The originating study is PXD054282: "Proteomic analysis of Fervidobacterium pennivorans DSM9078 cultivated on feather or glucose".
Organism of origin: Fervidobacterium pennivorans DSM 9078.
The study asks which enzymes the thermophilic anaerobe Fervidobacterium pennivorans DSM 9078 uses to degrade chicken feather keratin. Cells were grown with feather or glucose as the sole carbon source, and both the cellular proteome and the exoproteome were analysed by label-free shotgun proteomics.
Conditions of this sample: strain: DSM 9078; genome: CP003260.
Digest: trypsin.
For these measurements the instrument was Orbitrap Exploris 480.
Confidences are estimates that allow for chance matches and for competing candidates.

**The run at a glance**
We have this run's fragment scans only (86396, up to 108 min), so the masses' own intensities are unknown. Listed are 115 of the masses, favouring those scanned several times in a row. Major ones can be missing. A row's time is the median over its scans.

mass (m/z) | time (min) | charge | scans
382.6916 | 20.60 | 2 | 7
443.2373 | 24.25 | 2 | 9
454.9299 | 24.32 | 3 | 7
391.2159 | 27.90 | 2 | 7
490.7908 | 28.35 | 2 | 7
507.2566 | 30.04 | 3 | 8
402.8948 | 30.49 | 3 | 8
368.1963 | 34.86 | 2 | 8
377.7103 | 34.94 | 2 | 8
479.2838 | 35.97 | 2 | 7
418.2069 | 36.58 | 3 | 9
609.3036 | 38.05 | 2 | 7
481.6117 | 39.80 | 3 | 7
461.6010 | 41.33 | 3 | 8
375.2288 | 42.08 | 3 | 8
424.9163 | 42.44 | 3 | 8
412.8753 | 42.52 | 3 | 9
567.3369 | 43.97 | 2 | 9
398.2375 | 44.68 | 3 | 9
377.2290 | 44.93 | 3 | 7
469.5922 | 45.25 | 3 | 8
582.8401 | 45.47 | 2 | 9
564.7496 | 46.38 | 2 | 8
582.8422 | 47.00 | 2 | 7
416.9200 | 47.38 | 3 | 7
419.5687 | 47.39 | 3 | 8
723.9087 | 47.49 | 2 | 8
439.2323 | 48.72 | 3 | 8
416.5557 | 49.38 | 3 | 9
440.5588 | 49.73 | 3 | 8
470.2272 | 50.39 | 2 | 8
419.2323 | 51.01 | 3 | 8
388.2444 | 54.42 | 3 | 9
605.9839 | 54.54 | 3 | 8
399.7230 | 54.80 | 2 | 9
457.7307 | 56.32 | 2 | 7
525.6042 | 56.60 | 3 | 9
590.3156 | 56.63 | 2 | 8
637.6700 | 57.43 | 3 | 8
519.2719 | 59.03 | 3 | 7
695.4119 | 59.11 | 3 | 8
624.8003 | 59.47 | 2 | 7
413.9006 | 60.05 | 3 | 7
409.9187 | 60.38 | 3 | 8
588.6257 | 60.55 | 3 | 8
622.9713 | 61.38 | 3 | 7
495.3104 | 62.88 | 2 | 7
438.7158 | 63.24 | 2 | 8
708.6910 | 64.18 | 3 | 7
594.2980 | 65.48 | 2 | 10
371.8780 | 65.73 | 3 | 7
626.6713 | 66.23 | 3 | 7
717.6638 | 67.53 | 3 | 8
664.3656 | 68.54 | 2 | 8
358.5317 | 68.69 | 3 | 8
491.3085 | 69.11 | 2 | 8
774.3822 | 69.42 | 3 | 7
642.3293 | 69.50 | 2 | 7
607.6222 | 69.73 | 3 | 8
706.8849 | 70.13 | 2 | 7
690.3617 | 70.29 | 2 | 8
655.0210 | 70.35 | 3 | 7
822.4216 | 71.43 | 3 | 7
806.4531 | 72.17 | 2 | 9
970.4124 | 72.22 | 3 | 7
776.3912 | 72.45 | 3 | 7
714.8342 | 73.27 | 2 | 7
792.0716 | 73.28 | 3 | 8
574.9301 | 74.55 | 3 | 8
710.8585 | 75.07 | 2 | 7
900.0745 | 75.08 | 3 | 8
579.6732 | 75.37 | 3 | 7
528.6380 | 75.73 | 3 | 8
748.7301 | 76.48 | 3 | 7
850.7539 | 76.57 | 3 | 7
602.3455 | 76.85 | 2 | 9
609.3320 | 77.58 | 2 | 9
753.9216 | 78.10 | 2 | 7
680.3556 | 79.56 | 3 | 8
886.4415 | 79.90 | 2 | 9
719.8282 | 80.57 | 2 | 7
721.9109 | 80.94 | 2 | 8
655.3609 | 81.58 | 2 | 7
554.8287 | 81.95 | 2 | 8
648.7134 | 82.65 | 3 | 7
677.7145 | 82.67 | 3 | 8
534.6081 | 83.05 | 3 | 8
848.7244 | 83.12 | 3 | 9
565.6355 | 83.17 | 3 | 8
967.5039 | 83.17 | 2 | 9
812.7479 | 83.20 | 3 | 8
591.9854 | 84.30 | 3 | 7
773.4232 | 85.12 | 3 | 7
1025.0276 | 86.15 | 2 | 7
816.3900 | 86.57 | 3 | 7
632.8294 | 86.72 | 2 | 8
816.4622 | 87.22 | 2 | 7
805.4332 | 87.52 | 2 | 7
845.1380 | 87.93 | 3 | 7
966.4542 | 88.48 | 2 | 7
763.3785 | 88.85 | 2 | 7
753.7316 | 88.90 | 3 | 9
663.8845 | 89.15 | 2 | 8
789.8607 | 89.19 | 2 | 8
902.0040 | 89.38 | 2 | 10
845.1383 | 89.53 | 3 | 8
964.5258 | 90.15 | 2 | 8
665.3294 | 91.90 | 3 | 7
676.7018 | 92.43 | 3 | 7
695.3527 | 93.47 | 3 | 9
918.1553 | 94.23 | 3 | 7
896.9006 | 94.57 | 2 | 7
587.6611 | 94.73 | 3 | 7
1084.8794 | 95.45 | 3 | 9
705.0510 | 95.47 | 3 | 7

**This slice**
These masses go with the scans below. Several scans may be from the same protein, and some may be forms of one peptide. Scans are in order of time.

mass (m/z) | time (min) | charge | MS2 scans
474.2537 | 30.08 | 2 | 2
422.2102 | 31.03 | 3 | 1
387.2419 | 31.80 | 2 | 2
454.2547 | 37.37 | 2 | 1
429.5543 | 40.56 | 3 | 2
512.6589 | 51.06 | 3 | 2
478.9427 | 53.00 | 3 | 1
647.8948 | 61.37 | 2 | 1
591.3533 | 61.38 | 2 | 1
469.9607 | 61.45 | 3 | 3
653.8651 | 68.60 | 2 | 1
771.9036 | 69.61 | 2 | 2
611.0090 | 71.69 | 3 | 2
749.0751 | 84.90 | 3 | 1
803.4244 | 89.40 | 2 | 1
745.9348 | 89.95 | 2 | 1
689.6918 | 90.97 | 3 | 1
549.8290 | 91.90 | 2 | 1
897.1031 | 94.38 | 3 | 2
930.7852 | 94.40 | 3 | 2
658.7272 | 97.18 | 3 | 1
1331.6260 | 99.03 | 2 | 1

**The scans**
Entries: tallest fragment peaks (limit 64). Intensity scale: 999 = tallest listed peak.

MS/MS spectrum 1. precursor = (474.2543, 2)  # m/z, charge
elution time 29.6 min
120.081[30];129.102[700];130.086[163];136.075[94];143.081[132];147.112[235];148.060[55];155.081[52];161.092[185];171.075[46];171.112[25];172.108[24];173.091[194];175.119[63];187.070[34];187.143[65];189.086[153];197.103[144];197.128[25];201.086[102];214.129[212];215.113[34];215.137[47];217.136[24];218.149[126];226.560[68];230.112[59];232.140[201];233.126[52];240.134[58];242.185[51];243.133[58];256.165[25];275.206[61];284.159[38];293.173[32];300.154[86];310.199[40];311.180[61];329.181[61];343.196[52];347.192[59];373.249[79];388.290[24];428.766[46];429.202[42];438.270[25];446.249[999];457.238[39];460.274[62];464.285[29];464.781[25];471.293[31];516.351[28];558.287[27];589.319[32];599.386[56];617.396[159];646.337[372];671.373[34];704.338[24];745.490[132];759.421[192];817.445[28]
Labelled peaks: y1 (147.112), y2 (218.149), y3 (347.192), y4 (460.274), y5 (589.319), y6 (646.337), y7 (759.421), b2 (189.086), y1-H2O (129.102), y1-NH3 (130.086), y3-H2O (329.181), b2-H2O (171.075), b3-H2O (284.159), a2 (161.092), int(IGE) (300.154)
Ranked matches:
* STIGEIEAK (prob. 99%)
Protein: Aminomethyltransferase (gcvT, H9UCE8)

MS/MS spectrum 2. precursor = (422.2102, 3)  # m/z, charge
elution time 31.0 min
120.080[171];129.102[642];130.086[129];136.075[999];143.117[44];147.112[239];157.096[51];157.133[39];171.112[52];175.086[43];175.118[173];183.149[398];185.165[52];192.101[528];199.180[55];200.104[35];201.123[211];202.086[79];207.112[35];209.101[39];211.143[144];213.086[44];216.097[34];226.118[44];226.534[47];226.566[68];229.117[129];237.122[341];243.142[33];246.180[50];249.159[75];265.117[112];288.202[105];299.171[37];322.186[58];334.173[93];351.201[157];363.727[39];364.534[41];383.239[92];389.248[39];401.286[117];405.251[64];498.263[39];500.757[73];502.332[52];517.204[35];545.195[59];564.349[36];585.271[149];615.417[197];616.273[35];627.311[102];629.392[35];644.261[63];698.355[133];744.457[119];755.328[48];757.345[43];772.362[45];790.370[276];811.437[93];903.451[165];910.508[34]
Labelled peaks: y1 (147.112), y2 (246.180), y3 (383.239), y4 (498.263), y5 (627.311), y6 (790.370), y7 (903.451), y8^2 (500.757), b2 (265.117), y1-H2O (129.102), y1-NH3 (130.086), y6-H2O (772.362), a2 (237.122), a3 (334.173), int(YEDH) (545.195), int(PLYEDH) (755.328), Y immonium (136.075)
Ranked matches:
* YTPLYEDHVK (prob. 99%)
Protein: Aminomethyltransferase (gcvT, H9UCE8)

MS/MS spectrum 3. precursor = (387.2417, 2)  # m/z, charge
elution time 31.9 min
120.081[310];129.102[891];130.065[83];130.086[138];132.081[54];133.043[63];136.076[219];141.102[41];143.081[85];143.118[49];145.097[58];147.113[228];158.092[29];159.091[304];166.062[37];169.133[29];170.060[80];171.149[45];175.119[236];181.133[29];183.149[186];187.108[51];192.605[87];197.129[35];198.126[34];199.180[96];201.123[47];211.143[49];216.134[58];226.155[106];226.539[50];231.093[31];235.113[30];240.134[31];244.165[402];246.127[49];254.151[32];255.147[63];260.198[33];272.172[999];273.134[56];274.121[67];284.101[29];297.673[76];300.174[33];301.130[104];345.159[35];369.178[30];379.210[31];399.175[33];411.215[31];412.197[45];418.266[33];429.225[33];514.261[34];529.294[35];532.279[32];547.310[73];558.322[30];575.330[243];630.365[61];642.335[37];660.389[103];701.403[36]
Labelled peaks: y1 (147.113), y4 (418.266), y5 (547.310), y6 (660.389), y1-H2O (129.102), y1-NH3 (130.086), y2-H2O (216.134), y4-NH3^2 (201.123), y5-H2O (529.294), a2 (199.180)
Ranked matches:
* ILEALSK (prob. 45%)
* ILETGLK (prob. 15%)
* LLETGIK (prob. 15%)

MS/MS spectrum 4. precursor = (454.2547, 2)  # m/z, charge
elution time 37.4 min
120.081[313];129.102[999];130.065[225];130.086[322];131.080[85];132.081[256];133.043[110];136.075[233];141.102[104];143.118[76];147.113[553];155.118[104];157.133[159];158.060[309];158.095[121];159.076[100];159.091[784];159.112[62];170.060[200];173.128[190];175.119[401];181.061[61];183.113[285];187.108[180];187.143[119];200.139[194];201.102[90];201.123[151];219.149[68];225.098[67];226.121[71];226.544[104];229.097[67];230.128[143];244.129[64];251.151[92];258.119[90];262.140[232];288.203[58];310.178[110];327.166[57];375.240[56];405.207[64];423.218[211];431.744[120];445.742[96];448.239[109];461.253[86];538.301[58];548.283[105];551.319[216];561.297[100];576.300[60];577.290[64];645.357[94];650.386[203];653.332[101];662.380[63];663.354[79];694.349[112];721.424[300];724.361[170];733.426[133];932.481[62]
Labelled peaks: y1 (147.113), y3 (423.218), y4 (551.319), y5 (650.386), y6 (721.424), y1-H2O (129.102), y1-NH3 (130.086), a2 (230.128), precursor-NH3^2 (445.742), int(VKF) (375.240), F immonium (120.081), W immonium (159.091)
Ranked matches:
* WAVKFEK (prob. 99%)
Protein: Aminomethyltransferase (gcvT, H9UCE8)

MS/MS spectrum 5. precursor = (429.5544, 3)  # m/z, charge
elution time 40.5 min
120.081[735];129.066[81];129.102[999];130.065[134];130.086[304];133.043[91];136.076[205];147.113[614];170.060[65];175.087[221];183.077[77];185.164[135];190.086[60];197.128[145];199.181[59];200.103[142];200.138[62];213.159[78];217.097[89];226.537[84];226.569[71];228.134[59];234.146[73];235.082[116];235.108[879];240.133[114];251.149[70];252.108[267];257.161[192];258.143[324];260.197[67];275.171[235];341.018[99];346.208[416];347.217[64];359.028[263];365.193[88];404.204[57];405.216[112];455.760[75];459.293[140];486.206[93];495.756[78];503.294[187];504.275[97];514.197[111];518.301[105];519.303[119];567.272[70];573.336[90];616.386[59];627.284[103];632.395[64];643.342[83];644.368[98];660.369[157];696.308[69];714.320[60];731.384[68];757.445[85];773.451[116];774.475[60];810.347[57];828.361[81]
Labelled peaks: y1 (147.113), y2 (275.171), y3 (346.208), y4 (459.293), y5 (573.336), y6 (660.369), y7 (773.451), y8^2 (455.760), b5 (627.284), b6 (714.320), b7 (828.361), y1-H2O (129.102), y1-NH3 (130.086), y2-H2O (257.161), y2-NH3 (258.143), y6-NH3 (643.342), b6-H2O (696.308), b7-H2O (810.347), a2 (235.108), int(AQ) (200.103), int(NL-CO) (200.138), int(NL) (228.134), int(HL) (251.149), int(NH) (252.108), int(NHL) (365.193), F immonium (120.081)
Ranked matches:
* DFNHLSNLAQK (prob. 99%)
Protein: Aminomethyltransferase (gcvT, H9UCE8)

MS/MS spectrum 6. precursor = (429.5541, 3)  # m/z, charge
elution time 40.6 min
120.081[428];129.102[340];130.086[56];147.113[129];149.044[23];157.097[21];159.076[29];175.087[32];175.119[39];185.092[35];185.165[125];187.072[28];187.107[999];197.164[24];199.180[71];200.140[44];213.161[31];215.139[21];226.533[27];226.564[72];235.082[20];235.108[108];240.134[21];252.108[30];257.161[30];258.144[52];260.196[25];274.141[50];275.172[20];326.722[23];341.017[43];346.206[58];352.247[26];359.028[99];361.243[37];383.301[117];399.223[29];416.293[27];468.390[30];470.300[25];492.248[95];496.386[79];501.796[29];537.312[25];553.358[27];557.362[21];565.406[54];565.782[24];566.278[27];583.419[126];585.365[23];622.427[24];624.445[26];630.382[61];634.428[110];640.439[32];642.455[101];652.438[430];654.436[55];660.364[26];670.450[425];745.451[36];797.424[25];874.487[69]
Same precursor as scan 5 and at about the same time. Recurring here: that scan's y1, y2, y3 and y6.
Labelled peaks: y1 (147.113), y2 (275.172), y3 (346.206), y6 (660.364), y1-H2O (129.102), y1-NH3 (130.086), y2-H2O (257.161), y2-NH3 (258.144), a2 (235.108), F immonium (120.081)
Ranked matches:
* DFNHLSNLAQK (prob. 90%)
Protein: Aminomethyltransferase (gcvT, H9UCE8)

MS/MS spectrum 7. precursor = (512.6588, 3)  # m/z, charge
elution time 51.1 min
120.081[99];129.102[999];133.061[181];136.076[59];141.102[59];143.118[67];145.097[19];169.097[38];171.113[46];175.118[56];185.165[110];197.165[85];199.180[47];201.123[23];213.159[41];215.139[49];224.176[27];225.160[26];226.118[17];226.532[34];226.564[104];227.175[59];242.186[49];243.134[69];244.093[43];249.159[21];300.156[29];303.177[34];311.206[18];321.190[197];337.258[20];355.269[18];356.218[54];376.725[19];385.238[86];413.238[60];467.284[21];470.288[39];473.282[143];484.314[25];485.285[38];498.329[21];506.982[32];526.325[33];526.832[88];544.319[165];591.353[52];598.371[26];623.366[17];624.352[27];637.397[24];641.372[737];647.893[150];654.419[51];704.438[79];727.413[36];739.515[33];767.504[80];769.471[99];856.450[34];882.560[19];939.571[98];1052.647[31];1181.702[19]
Labelled peaks: y1 (175.118), y3 (303.177), y5 (473.282), y6 (544.319), y7 (641.372), y7^2 (321.190), y8 (769.471), y8^2 (385.238), y9 (882.560), y10 (939.571), y10^2 (470.288), y11 (1052.647), y11^2 (526.832), y12 (1181.702), y12^2 (591.353), y13^2 (647.893), y14^2 (704.438), b2 (242.186), b3 (355.269), b4 (484.314), b6 (654.419), b7 (767.504), y7-NH3 (624.352), y8-NH3^2 (376.725), b2-H2O (224.176), b2-NH3 (225.160), b3-H2O (337.258), b4-NH3 (467.284), b6-NH3 (637.397), precursor-NH3^3 (506.982), int(PA-CO) (141.102), int(IG-CO) (143.118), int(PA) (169.097), int(IG) (171.113), int(LL-CO) (199.180), int(LE-CO) (215.139), int(PAG) (226.118), int(LL) (227.175), int(LE) (243.134), int(EIG) (300.156), int(LLE) (356.218), int(LEIG) (413.238)
Ranked matches:
* KLLEIGIKPAGLGAR (prob. 99%)
Protein: Aminomethyltransferase (gcvT, H9UCE8)

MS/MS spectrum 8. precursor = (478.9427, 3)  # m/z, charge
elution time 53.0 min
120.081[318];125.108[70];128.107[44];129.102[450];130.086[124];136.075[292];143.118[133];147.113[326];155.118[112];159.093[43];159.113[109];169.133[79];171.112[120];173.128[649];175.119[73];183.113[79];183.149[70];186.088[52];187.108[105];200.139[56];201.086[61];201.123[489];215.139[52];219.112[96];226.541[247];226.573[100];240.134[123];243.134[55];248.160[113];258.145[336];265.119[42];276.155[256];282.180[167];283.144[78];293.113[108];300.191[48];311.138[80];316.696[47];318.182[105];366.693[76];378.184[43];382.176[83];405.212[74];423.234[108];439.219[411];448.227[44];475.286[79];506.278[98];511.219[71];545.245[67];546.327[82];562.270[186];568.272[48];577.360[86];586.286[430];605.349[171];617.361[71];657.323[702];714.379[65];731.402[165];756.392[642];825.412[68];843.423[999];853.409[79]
Labelled peaks: y1 (147.113), y2 (248.160), y4 (475.286), y5 (546.327), y6 (617.361), y7 (731.402), b4 (506.278), b5 (605.349), y1-H2O (129.102), y1-NH3 (130.086), y7-NH3 (714.379), F immonium (120.081)
Ranked matches:
* KVMFVVNAANITK (prob. 90%)
Protein: Aminomethyltransferase (gcvT, H9UCE8)

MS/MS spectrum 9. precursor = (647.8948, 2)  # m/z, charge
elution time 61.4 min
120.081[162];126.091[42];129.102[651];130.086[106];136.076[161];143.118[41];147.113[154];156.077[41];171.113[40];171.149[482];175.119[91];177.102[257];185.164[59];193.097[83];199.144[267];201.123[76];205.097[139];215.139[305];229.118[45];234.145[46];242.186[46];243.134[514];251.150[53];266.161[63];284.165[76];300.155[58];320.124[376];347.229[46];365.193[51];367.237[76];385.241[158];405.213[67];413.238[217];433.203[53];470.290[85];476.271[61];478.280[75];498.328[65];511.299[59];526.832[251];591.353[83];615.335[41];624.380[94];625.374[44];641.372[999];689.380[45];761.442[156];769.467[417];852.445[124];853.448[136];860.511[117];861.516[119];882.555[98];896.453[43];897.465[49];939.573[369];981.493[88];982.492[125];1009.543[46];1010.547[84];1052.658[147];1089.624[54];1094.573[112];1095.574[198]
Relative to scan 7, this peptide measures about 241.18 Da lighter. Recurring here: scan 7's y8, y8^2, y9, y10, y10^2, y11, y11^2 and y12^2. Shifted by that mass: scan 7's b4 to 243.134 (b2 here), b6 to 413.238 (b4 here).
Labelled peaks: y1 (175.119), y7 (641.372), y8 (769.467), y8^2 (385.241), y9 (882.555), y10 (939.573), y10^2 (470.290), y11 (1052.658), y11^2 (526.832), y12^2 (591.353), b2 (243.134), b4 (413.238), b7-H2O^2 (367.237), b9-H2O (861.516), a2 (215.139), int(IG-CO) (143.118), int(IG) (171.113), int(IK) (242.186), int(EIG) (300.155)
Ranked matches:
* LEIGIKPAGLGAR (prob. 99%)
Protein: Aminomethyltransferase (gcvT, H9UCE8)

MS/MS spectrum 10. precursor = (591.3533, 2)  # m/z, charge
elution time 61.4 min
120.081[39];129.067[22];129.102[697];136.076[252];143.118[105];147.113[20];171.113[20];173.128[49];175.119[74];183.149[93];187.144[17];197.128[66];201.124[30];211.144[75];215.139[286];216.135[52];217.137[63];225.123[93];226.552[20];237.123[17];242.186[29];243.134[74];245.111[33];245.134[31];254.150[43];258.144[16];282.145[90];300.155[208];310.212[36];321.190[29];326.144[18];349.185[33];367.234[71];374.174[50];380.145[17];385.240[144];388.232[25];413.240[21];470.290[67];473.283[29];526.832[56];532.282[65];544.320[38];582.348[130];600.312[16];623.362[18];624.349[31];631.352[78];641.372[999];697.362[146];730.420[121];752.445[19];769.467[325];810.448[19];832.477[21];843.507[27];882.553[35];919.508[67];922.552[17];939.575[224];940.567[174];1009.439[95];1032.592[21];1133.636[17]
Against scan 9, the neutral mass is about 113.08 Da lighter. Shared peaks include scan 9's y1, y7, y8, y8^2, y9, y10, y10^2 and y11^2. Shifted by that mass: scan 9's b4 to 300.155 (b3 here).
Labelled peaks: y1 (175.119), y5 (473.283), y6 (544.320), y7 (641.372), y7^2 (321.190), y8 (769.467), y8^2 (385.240), y9 (882.553), y10 (939.575), y10^2 (470.290), y11^2 (526.832), b2 (243.134), b3 (300.155), b4 (413.240), y7-NH3 (624.349), y8-NH3 (752.445), y10-NH3 (922.552), b2-H2O (225.123), b3-H2O (282.145), a2 (215.139), precursor-H2O^2 (582.348), int(AG) (129.067), int(IG-CO) (143.118), int(IG) (171.113), int(IK) (242.186)
Ranked matches:
* EIGIKPAGLGAR (prob. 99%)
Protein: Aminomethyltransferase (gcvT, H9UCE8)

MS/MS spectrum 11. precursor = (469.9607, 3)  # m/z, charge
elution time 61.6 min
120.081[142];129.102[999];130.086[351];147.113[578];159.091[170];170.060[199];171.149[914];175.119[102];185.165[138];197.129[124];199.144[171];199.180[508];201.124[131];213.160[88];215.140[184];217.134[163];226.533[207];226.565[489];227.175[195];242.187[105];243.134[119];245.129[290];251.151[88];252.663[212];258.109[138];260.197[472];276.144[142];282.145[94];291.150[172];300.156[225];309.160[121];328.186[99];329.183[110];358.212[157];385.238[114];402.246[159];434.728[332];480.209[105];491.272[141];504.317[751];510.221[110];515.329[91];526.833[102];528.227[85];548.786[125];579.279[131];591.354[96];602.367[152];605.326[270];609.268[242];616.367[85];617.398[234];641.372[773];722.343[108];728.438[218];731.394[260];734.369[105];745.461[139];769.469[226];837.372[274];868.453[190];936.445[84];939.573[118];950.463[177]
Against scan 9, the neutral mass is about 113.09 Da heavier. Recurring here: that scan's y1, y7, y8, y8^2, y10, y11^2 and y12^2.
Labelled peaks: y1 (175.119), y7 (641.372), y8 (769.469), y8^2 (385.238), y10 (939.573), y11^2 (526.833), y12^2 (591.354), b2 (227.175), a2 (199.180)
Ranked matches:
* LLEIGIKPAGLGAR (prob. 90%)
Protein: Aminomethyltransferase (gcvT, H9UCE8)

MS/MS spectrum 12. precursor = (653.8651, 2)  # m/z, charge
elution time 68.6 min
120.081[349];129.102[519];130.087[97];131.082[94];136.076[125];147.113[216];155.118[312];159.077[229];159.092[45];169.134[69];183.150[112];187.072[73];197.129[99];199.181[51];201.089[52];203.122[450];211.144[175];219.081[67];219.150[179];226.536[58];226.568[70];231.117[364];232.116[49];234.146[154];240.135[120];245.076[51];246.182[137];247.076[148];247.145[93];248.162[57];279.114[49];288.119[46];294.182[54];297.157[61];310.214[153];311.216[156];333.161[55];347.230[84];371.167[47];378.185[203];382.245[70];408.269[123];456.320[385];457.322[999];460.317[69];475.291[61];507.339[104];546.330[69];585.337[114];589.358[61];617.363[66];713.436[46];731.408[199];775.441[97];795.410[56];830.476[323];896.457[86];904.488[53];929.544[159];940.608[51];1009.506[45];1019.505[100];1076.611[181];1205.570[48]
Against scan 8, this peptide measures about 128.09 Da lighter. Shared peaks include that scan's y1, y2, y4, y5, y6 and y7. Moved by the same mass: scan 8's b4 to 378.185 (b3 here).
Labelled peaks: y1 (147.113), y2 (248.162), y4 (475.291), y5 (546.330), y6 (617.363), y7 (731.408), y8 (830.476), y9 (929.544), y10 (1076.611), b2 (231.117), b3 (378.185), y1-H2O (129.102), y1-NH3 (130.087), a2 (203.122), int(NAAN) (371.167), F immonium (120.081)
Ranked matches:
* VMFVVNAANITK (prob. 99%)
Protein: Aminomethyltransferase (gcvT, H9UCE8)
Probably mixed in: TGEDEWELLSK, charge 2, m/z 653.81; its peaks: b2 (159.077), y2 (234.146), b3 (288.119), y3 (347.230), y4 (460.317), y5 (589.358), y6 (775.441), y8 (1019.505), y10 (1205.570)

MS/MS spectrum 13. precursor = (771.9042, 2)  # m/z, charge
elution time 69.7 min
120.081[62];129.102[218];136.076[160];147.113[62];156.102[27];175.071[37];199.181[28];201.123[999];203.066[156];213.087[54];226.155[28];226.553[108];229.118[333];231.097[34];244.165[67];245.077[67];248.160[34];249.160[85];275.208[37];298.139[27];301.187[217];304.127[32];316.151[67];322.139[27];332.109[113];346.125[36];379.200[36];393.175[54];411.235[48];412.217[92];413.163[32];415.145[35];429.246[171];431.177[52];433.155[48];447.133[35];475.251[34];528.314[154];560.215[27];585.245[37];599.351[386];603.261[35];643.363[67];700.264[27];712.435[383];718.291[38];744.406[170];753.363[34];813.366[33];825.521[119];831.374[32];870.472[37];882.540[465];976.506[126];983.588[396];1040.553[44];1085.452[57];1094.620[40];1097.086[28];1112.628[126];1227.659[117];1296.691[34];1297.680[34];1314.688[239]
Labelled peaks: y1 (147.113), y2 (244.165), y3 (301.187), y4 (429.246), y5 (528.314), y6 (599.351), y7 (712.435), y8 (825.521), y9 (882.540), y10 (983.588), y11 (1112.628), y12 (1227.659), y13 (1314.688), b2 (229.118), b3 (316.151), b4 (431.177), b5 (560.215), b7 (718.291), b8 (831.374), y1-H2O (129.102), y2-H2O (226.155), y4-H2O (411.235), y4-NH3 (412.217), y11-H2O (1094.620), y13-H2O (1296.691), b3-H2O (298.139), b4-H2O (413.163), b8-H2O (813.366), a2 (201.123), int(SD-CO) (175.071), int(SD) (203.066), int(ET-H2O) (213.087), int(ET) (231.097), int(DE) (245.077), int(SDE) (332.109), int(DET) (346.125), int(SDET) (433.155)
Ranked matches:
* DISDETGLIAVQGPK (prob. 99%)
Protein: Aminomethyltransferase (gcvT, H9UCE8)

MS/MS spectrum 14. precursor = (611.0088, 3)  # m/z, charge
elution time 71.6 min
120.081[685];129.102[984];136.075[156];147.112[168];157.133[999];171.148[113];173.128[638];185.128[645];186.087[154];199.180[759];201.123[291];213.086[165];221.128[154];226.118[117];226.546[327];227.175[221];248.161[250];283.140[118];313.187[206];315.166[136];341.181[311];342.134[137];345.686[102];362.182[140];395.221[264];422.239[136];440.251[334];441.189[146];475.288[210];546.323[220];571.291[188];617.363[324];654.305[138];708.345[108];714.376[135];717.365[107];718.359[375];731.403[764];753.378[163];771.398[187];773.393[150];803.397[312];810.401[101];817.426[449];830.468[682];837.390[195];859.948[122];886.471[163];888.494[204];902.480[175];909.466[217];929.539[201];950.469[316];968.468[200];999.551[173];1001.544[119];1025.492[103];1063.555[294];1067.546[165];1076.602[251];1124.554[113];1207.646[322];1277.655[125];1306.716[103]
Relative to scan 8, this peptide measures about 396.20 Da heavier. Shared peaks include scan 8's y1, y2, y4, y5, y6 and y7. Shifted by that mass: scan 8's b4 to 902.480 (b8 here), b5 to 1001.544 (b9 here).
Labelled peaks: y1 (147.112), y2 (248.161), y4 (475.288), y5 (546.323), y6 (617.363), y7 (731.403), y8 (830.468), y9 (929.539), y10 (1076.602), y11 (1207.646), y12 (1306.716), b2 (185.128), b8 (902.480), b9 (1001.544), y1-H2O (129.102), y7-NH3 (714.376), a2 (157.133), int(VVN) (313.187), int(PDK) (341.181), int(PDKV) (440.251), int(PDKVM) (571.291), int(PDKVMF) (718.359), F immonium (120.081)
Ranked matches:
* IAPDKVMFVVNAANITK (prob. 99%)
Protein: Aminomethyltransferase (gcvT, H9UCE8)
Probably mixed in: LLGDGVDVLLEM[+15.9949]SGNRK, charge 3, m/z 611.32; its peaks: b2 (227.175), y6 (708.345), y7 (837.390), y8 (950.469), y9 (1063.555), y11 (1277.655)

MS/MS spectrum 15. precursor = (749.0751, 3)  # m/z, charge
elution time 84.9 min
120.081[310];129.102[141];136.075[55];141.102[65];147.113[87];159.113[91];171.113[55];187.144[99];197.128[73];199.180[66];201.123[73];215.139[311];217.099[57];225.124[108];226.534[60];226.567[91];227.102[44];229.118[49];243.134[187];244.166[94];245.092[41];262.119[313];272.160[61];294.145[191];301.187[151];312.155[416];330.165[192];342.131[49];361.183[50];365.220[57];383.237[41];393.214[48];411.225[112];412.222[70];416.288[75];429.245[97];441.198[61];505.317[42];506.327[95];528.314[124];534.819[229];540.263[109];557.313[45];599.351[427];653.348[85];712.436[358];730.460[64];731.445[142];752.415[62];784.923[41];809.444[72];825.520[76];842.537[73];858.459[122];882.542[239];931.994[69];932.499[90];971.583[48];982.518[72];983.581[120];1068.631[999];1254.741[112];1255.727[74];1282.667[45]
Relative to scan 13, this peptide measures about 702.41 Da heavier. Shared peaks include scan 13's y3, y4, y5, y6, y7, y8, y9 and y10.
Labelled peaks: y1 (147.113), y2 (244.166), y3 (301.187), y4 (429.245), y5 (528.314), y6 (599.351), y7 (712.436), y8 (825.520), y9 (882.542), y10 (983.581), b2 (262.119), b3 (361.183), y1-H2O (129.102), y4-NH3 (412.222), b2-NH3 (245.092), b5-H2O (557.313), int(TGL) (272.160), F immonium (120.081)
Ranked matches:
* FNVTLKDISDETGLIAVQGPK (prob. 99%)
Protein: Aminomethyltransferase (gcvT, H9UCE8)
Probably mixed in: ELSVPEDVVIVGIK, charge 2, m/z 748.93; its peaks: b2 (243.134), b3 (330.165), y4 (416.288), y8 (842.537), y9 (971.583), y10 (1068.631)

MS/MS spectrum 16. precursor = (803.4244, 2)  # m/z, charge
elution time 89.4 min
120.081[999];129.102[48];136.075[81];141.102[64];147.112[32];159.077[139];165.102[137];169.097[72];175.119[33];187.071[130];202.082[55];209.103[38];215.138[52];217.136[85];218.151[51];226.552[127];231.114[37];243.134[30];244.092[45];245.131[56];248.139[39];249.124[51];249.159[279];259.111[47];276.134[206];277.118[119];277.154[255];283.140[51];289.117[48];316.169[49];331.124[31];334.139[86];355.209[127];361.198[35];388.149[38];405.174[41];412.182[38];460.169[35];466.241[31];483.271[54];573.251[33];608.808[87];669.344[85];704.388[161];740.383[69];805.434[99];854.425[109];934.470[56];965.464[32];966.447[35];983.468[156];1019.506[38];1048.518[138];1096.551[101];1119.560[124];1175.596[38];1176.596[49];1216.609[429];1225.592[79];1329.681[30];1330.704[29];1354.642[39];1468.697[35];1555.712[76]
Labelled peaks: y1 (175.119), y2 (361.198), y5 (704.388), y6 (805.434), y7 (934.470), y8 (1048.518), y9 (1119.560), y10 (1216.609), y10^2 (608.808), y11 (1329.681), b2 (277.154), a2 (249.159), int(PA-CO) (141.102), int(PA) (169.097), int(NE) (244.092), int(PAN) (283.140), int(PANE) (412.182), F immonium (120.081), Y immonium (136.075)
Ranked matches:
* LYLPANETPFVWR (prob. 99%)
Protein: Aminomethyltransferase (gcvT, H9UCE8)

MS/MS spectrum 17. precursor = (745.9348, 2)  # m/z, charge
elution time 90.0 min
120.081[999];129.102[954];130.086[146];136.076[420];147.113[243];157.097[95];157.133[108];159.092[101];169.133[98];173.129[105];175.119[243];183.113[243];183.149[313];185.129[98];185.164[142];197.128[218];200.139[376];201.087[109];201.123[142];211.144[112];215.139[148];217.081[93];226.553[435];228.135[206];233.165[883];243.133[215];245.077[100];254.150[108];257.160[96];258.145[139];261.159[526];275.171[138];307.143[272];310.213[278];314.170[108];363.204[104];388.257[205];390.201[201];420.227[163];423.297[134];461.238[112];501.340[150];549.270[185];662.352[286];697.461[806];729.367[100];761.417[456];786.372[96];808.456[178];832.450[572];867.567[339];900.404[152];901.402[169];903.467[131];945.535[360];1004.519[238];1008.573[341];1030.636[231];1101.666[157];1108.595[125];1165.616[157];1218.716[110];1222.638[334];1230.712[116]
Labelled peaks: y1 (147.113), y2 (275.171), y3 (388.257), y4 (501.340), y6 (697.461), y8 (867.567), y9 (1030.636), y10 (1101.666), y11 (1230.712), b2 (261.159), b3 (390.201), b4 (461.238), y1-H2O (129.102), y1-NH3 (130.086), y2-H2O (257.160), y2-NH3 (258.145), a2 (233.165), int(IPV) (310.213), int(LEA) (314.170), int(IPVI) (423.297), F immonium (120.081), Y immonium (136.076)
Ranked matches:
* FLEAYGIPVIIQK (prob. 99%)
Protein: Aminomethyltransferase (gcvT, H9UCE8)

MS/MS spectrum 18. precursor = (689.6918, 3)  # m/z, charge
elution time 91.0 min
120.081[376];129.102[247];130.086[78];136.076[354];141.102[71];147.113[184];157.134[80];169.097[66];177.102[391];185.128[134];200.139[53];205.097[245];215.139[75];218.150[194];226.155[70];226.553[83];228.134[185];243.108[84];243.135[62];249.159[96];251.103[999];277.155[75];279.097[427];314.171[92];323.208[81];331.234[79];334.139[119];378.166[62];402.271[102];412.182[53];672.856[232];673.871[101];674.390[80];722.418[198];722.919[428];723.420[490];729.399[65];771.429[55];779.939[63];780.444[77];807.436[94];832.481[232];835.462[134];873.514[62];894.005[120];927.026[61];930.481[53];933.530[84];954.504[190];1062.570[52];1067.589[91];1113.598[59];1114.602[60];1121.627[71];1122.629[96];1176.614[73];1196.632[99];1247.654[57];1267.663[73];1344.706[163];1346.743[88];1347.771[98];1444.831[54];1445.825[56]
Labelled peaks: y1 (147.113), y6 (832.481), y7 (933.530), y8 (1062.570), y9 (1176.614), y10 (1247.654), y11 (1344.706), y11^2 (672.856), y12^2 (729.399), b2 (205.097), b3 (334.139), y1-H2O (129.102), y1-NH3 (130.086), a2 (177.102), int(PANE) (412.182), F immonium (120.081), Y immonium (136.076)
Ranked matches:
* GFELYLPANETPFVWRK (prob. 99%)
Protein: Aminomethyltransferase (gcvT, H9UCE8)

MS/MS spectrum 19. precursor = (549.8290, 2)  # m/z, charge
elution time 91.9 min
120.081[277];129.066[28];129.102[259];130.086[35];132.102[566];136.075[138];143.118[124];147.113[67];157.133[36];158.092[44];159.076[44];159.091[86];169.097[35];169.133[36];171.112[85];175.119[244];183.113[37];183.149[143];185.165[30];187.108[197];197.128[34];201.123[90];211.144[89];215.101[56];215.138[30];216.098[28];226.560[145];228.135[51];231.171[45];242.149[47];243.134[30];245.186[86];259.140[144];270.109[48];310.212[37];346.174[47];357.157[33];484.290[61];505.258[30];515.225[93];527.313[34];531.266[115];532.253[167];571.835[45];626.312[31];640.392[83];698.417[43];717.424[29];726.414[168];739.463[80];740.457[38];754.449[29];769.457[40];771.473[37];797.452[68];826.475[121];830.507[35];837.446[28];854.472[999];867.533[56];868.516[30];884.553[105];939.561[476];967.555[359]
Labelled peaks: y1 (132.102), y2 (245.186), y7 (771.473), y8 (884.553), b2 (215.101), b4 (484.290), b6 (726.414), b7 (797.452), b8 (854.472), b9 (967.555), y7-NH3 (754.449), y8-NH3 (867.533), b8-NH3 (837.446), a2 (187.108), a6 (698.417), a7 (769.457), a8 (826.475), a9 (939.561), int(AG) (129.066), int(GL-CO) (143.118), int(GL) (171.112), int(LE-CO) (215.138), int(AGL) (242.149), int(LE) (243.134)
Ranked matches:
* DVLRLEAGLL (prob. 99%)
Protein: Aminomethyltransferase (gcvT, H9UCE8)

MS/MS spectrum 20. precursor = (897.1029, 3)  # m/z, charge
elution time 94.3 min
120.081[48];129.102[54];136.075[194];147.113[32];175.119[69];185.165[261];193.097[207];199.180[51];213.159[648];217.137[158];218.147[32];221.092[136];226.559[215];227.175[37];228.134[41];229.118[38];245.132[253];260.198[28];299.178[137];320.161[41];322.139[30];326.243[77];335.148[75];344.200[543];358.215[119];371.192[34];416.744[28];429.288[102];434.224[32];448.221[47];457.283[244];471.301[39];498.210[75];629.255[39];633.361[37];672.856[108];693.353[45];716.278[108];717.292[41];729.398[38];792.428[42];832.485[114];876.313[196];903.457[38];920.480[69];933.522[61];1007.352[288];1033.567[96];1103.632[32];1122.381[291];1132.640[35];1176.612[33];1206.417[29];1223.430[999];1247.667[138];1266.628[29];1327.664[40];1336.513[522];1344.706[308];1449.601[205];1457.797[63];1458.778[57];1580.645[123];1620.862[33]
Compared with scan 18, this peptide measures about 622.23 Da heavier. The peaks in common include scan 18's y1, y6, y7, y9, y10, y11, y11^2 and y12^2.
Labelled peaks: y1 (147.113), y6 (832.485), y6^2 (416.744), y7 (933.522), y9 (1176.612), y10 (1247.667), y11 (1344.706), y11^2 (672.856), y12 (1457.797), y12^2 (729.398), y13 (1620.862), b2 (221.092), b3 (322.139), y1-H2O (129.102), y11-NH3 (1327.664), a2 (193.097), F immonium (120.081), Y immonium (136.075)
Ranked matches:
* GYTGEDGFELYLPANETPFVWRK (prob. 90%)
Protein: Aminomethyltransferase (gcvT, H9UCE8)

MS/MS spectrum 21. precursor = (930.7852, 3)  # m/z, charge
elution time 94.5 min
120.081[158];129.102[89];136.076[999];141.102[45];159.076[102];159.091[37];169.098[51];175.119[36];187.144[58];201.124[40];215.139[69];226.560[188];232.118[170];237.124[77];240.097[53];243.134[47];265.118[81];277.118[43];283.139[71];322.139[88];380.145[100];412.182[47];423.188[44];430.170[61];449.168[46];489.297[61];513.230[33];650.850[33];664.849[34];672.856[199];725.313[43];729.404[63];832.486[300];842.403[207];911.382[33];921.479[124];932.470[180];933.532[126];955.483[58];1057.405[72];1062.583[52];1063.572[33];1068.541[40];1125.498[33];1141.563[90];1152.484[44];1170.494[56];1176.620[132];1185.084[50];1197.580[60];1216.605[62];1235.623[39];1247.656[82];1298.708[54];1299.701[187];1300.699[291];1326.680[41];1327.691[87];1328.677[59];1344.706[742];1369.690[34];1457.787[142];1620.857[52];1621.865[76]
Compared with scan 20, this peptide measures about 101.05 Da heavier. Recurring here: scan 20's y7, y9, y10, y11, y11^2, y12, y12^2 and y13. Shifted by that mass: scan 20's b2 to 322.139 (b3 here), b3 to 423.188 (b4 here).
Labelled peaks: y3 (489.297), y6 (832.486), y7 (933.532), y8 (1062.583), y9 (1176.620), y10 (1247.656), y11 (1344.706), y11^2 (672.856), y12 (1457.787), y12^2 (729.404), y13 (1620.857), b2 (159.076), b3 (322.139), b4 (423.188), b10 (1057.405), b11 (1170.494), y1-H2O (129.102), y11-H2O (1326.680), y11-NH3 (1327.691), b11-H2O (1152.484), int(PA-CO) (141.102), int(PA) (169.098), int(EL-CO) (215.139), int(EL) (243.134), int(FE) (277.118), int(PAN) (283.139), int(PANE) (412.182), int(EDGF) (449.168), int(PANET) (513.230), F immonium (120.081), Y immonium (136.076), W immonium (159.091), y13+i (1621.865)
Ranked matches:
* TGYTGEDGFELYLPANETPFVWRK (prob. 99%)
Protein: Aminomethyltransferase (gcvT, H9UCE8)
Probably mixed in: TYDIEVWLPSYNAYK, charge 2, m/z 931.45; its peaks: b2 (265.118), b3 (380.145), y7 (842.403), y9 (1141.563), y11 (1369.690)

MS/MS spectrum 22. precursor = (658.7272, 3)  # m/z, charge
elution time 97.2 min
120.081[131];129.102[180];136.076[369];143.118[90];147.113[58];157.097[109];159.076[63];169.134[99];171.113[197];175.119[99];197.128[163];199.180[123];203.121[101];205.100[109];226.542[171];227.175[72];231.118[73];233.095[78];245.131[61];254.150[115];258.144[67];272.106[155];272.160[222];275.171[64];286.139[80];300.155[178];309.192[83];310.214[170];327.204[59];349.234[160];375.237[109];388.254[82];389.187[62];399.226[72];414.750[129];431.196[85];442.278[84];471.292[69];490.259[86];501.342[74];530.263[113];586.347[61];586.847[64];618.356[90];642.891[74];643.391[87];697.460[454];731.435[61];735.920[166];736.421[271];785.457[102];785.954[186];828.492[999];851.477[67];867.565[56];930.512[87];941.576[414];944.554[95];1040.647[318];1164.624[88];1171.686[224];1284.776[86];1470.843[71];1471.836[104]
Against scan 17, the neutral mass is about 483.30 Da heavier. Shared peaks include scan 17's y1, y2, y3, y4, y6 and y8. Shifted by that mass: scan 17's b4 to 944.554 (b8 here).
Labelled peaks: y1 (147.113), y2 (275.171), y3 (388.254), y4 (501.342), y6 (697.460), y6^2 (349.234), y8 (867.565), b2 (227.175), b8 (944.554), b10 (1164.624), y1-H2O (129.102), y2-NH3 (258.144), b14-NH3^2 (785.457), a2 (199.180), int(IPV) (310.214), F immonium (120.081), Y immonium (136.076), b14-NH3^2+i (785.954)
Ranked matches:
* LIEKFLEAYGIPVIIQK (prob. 99%)
Protein: Aminomethyltransferase (gcvT, H9UCE8)
Probably mixed in: IGTMVGELMVLPLKDLSR, charge 3, m/z 658.04; its peaks: b2 (171.113), y1 (175.119), b3 (272.160), y3 (375.237), y4 (490.259), y5 (618.356), y6 (731.435), y7 (828.492), y8 (941.576), y9 (1040.647), y10 (1171.686), y11 (1284.776), y13 (1470.843)

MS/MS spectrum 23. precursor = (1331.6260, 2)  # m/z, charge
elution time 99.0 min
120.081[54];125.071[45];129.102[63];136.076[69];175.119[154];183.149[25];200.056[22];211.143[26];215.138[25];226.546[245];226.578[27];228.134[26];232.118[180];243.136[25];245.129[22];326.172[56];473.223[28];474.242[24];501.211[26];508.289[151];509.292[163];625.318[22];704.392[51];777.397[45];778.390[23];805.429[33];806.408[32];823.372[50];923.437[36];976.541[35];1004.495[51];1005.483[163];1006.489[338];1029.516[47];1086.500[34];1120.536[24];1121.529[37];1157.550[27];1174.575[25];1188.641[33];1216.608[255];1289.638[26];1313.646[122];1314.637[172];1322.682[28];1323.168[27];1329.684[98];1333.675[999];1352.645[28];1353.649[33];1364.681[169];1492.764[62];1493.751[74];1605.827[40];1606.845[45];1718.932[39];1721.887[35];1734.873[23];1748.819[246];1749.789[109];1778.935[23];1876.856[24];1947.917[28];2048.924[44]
Compared with scan 21, the neutral mass is about 128.10 Da lighter. Shifted by that mass: scan 21's y6 to 704.392 (y5 here), y7 to 805.429 (y6 here), y11 to 1216.608 (y10 here), y12 to 1329.684 (y11 here), y13 to 1492.764 (y12 here).
Labelled peaks: y1 (175.119), y5 (704.392), y6 (805.429), y10 (1216.608), y11 (1329.684), y12 (1492.764), y13 (1605.827), y14 (1734.873), y19^2 (1120.536), F immonium (120.081), Y immonium (136.076)
Ranked matches:
* TGYTGEDGFELYLPANETPFVWR (prob. 90%)
Protein: Aminomethyltransferase (gcvT, H9UCE8)

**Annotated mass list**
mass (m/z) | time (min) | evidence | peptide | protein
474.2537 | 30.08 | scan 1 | STIGEIEAK | gcvT
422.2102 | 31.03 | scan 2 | YTPLYEDHVK | gcvT
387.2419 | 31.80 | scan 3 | ILEALSK (only a guess) | -
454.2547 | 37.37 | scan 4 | WAVKFEK | gcvT
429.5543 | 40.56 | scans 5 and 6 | DFNHLSNLAQK | gcvT
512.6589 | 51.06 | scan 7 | KLLEIGIKPAGLGAR | gcvT
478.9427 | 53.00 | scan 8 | KVMFVVNAANITK | gcvT
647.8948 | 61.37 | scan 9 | LEIGIKPAGLGAR | gcvT
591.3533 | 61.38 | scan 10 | EIGIKPAGLGAR | gcvT
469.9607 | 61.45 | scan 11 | LLEIGIKPAGLGAR | gcvT
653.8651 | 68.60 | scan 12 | VMFVVNAANITK | gcvT
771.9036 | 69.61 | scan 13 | DISDETGLIAVQGPK | gcvT
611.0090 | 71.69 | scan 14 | IAPDKVMFVVNAANITK | gcvT
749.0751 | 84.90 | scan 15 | FNVTLKDISDETGLIAVQGPK | gcvT
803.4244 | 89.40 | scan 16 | LYLPANETPFVWR | gcvT
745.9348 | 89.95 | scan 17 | FLEAYGIPVIIQK | gcvT
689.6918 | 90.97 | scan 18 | GFELYLPANETPFVWRK | gcvT
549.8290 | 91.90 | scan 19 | DVLRLEAGLL | gcvT
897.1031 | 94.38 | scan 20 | GYTGEDGFELYLPANETPFVWRK | gcvT
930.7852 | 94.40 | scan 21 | TGYTGEDGFELYLPANETPFVWRK | gcvT
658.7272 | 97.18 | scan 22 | LIEKFLEAYGIPVIIQK | gcvT
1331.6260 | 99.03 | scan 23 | TGYTGEDGFELYLPANETPFVWR | gcvT

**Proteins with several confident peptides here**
- Scans 1, 2, 4, 5, 6, 7, 8, 9, 10, 11, 12, 13, 14, 15, 16, 17, 18, 19, 20, 21, 22 and 23: 21 peptides of Aminomethyltransferase (gcvT, H9UCE8). These scans cover residues 32-57, 97-106, 196-244, 280-327 and 346-352 of its 455 residues.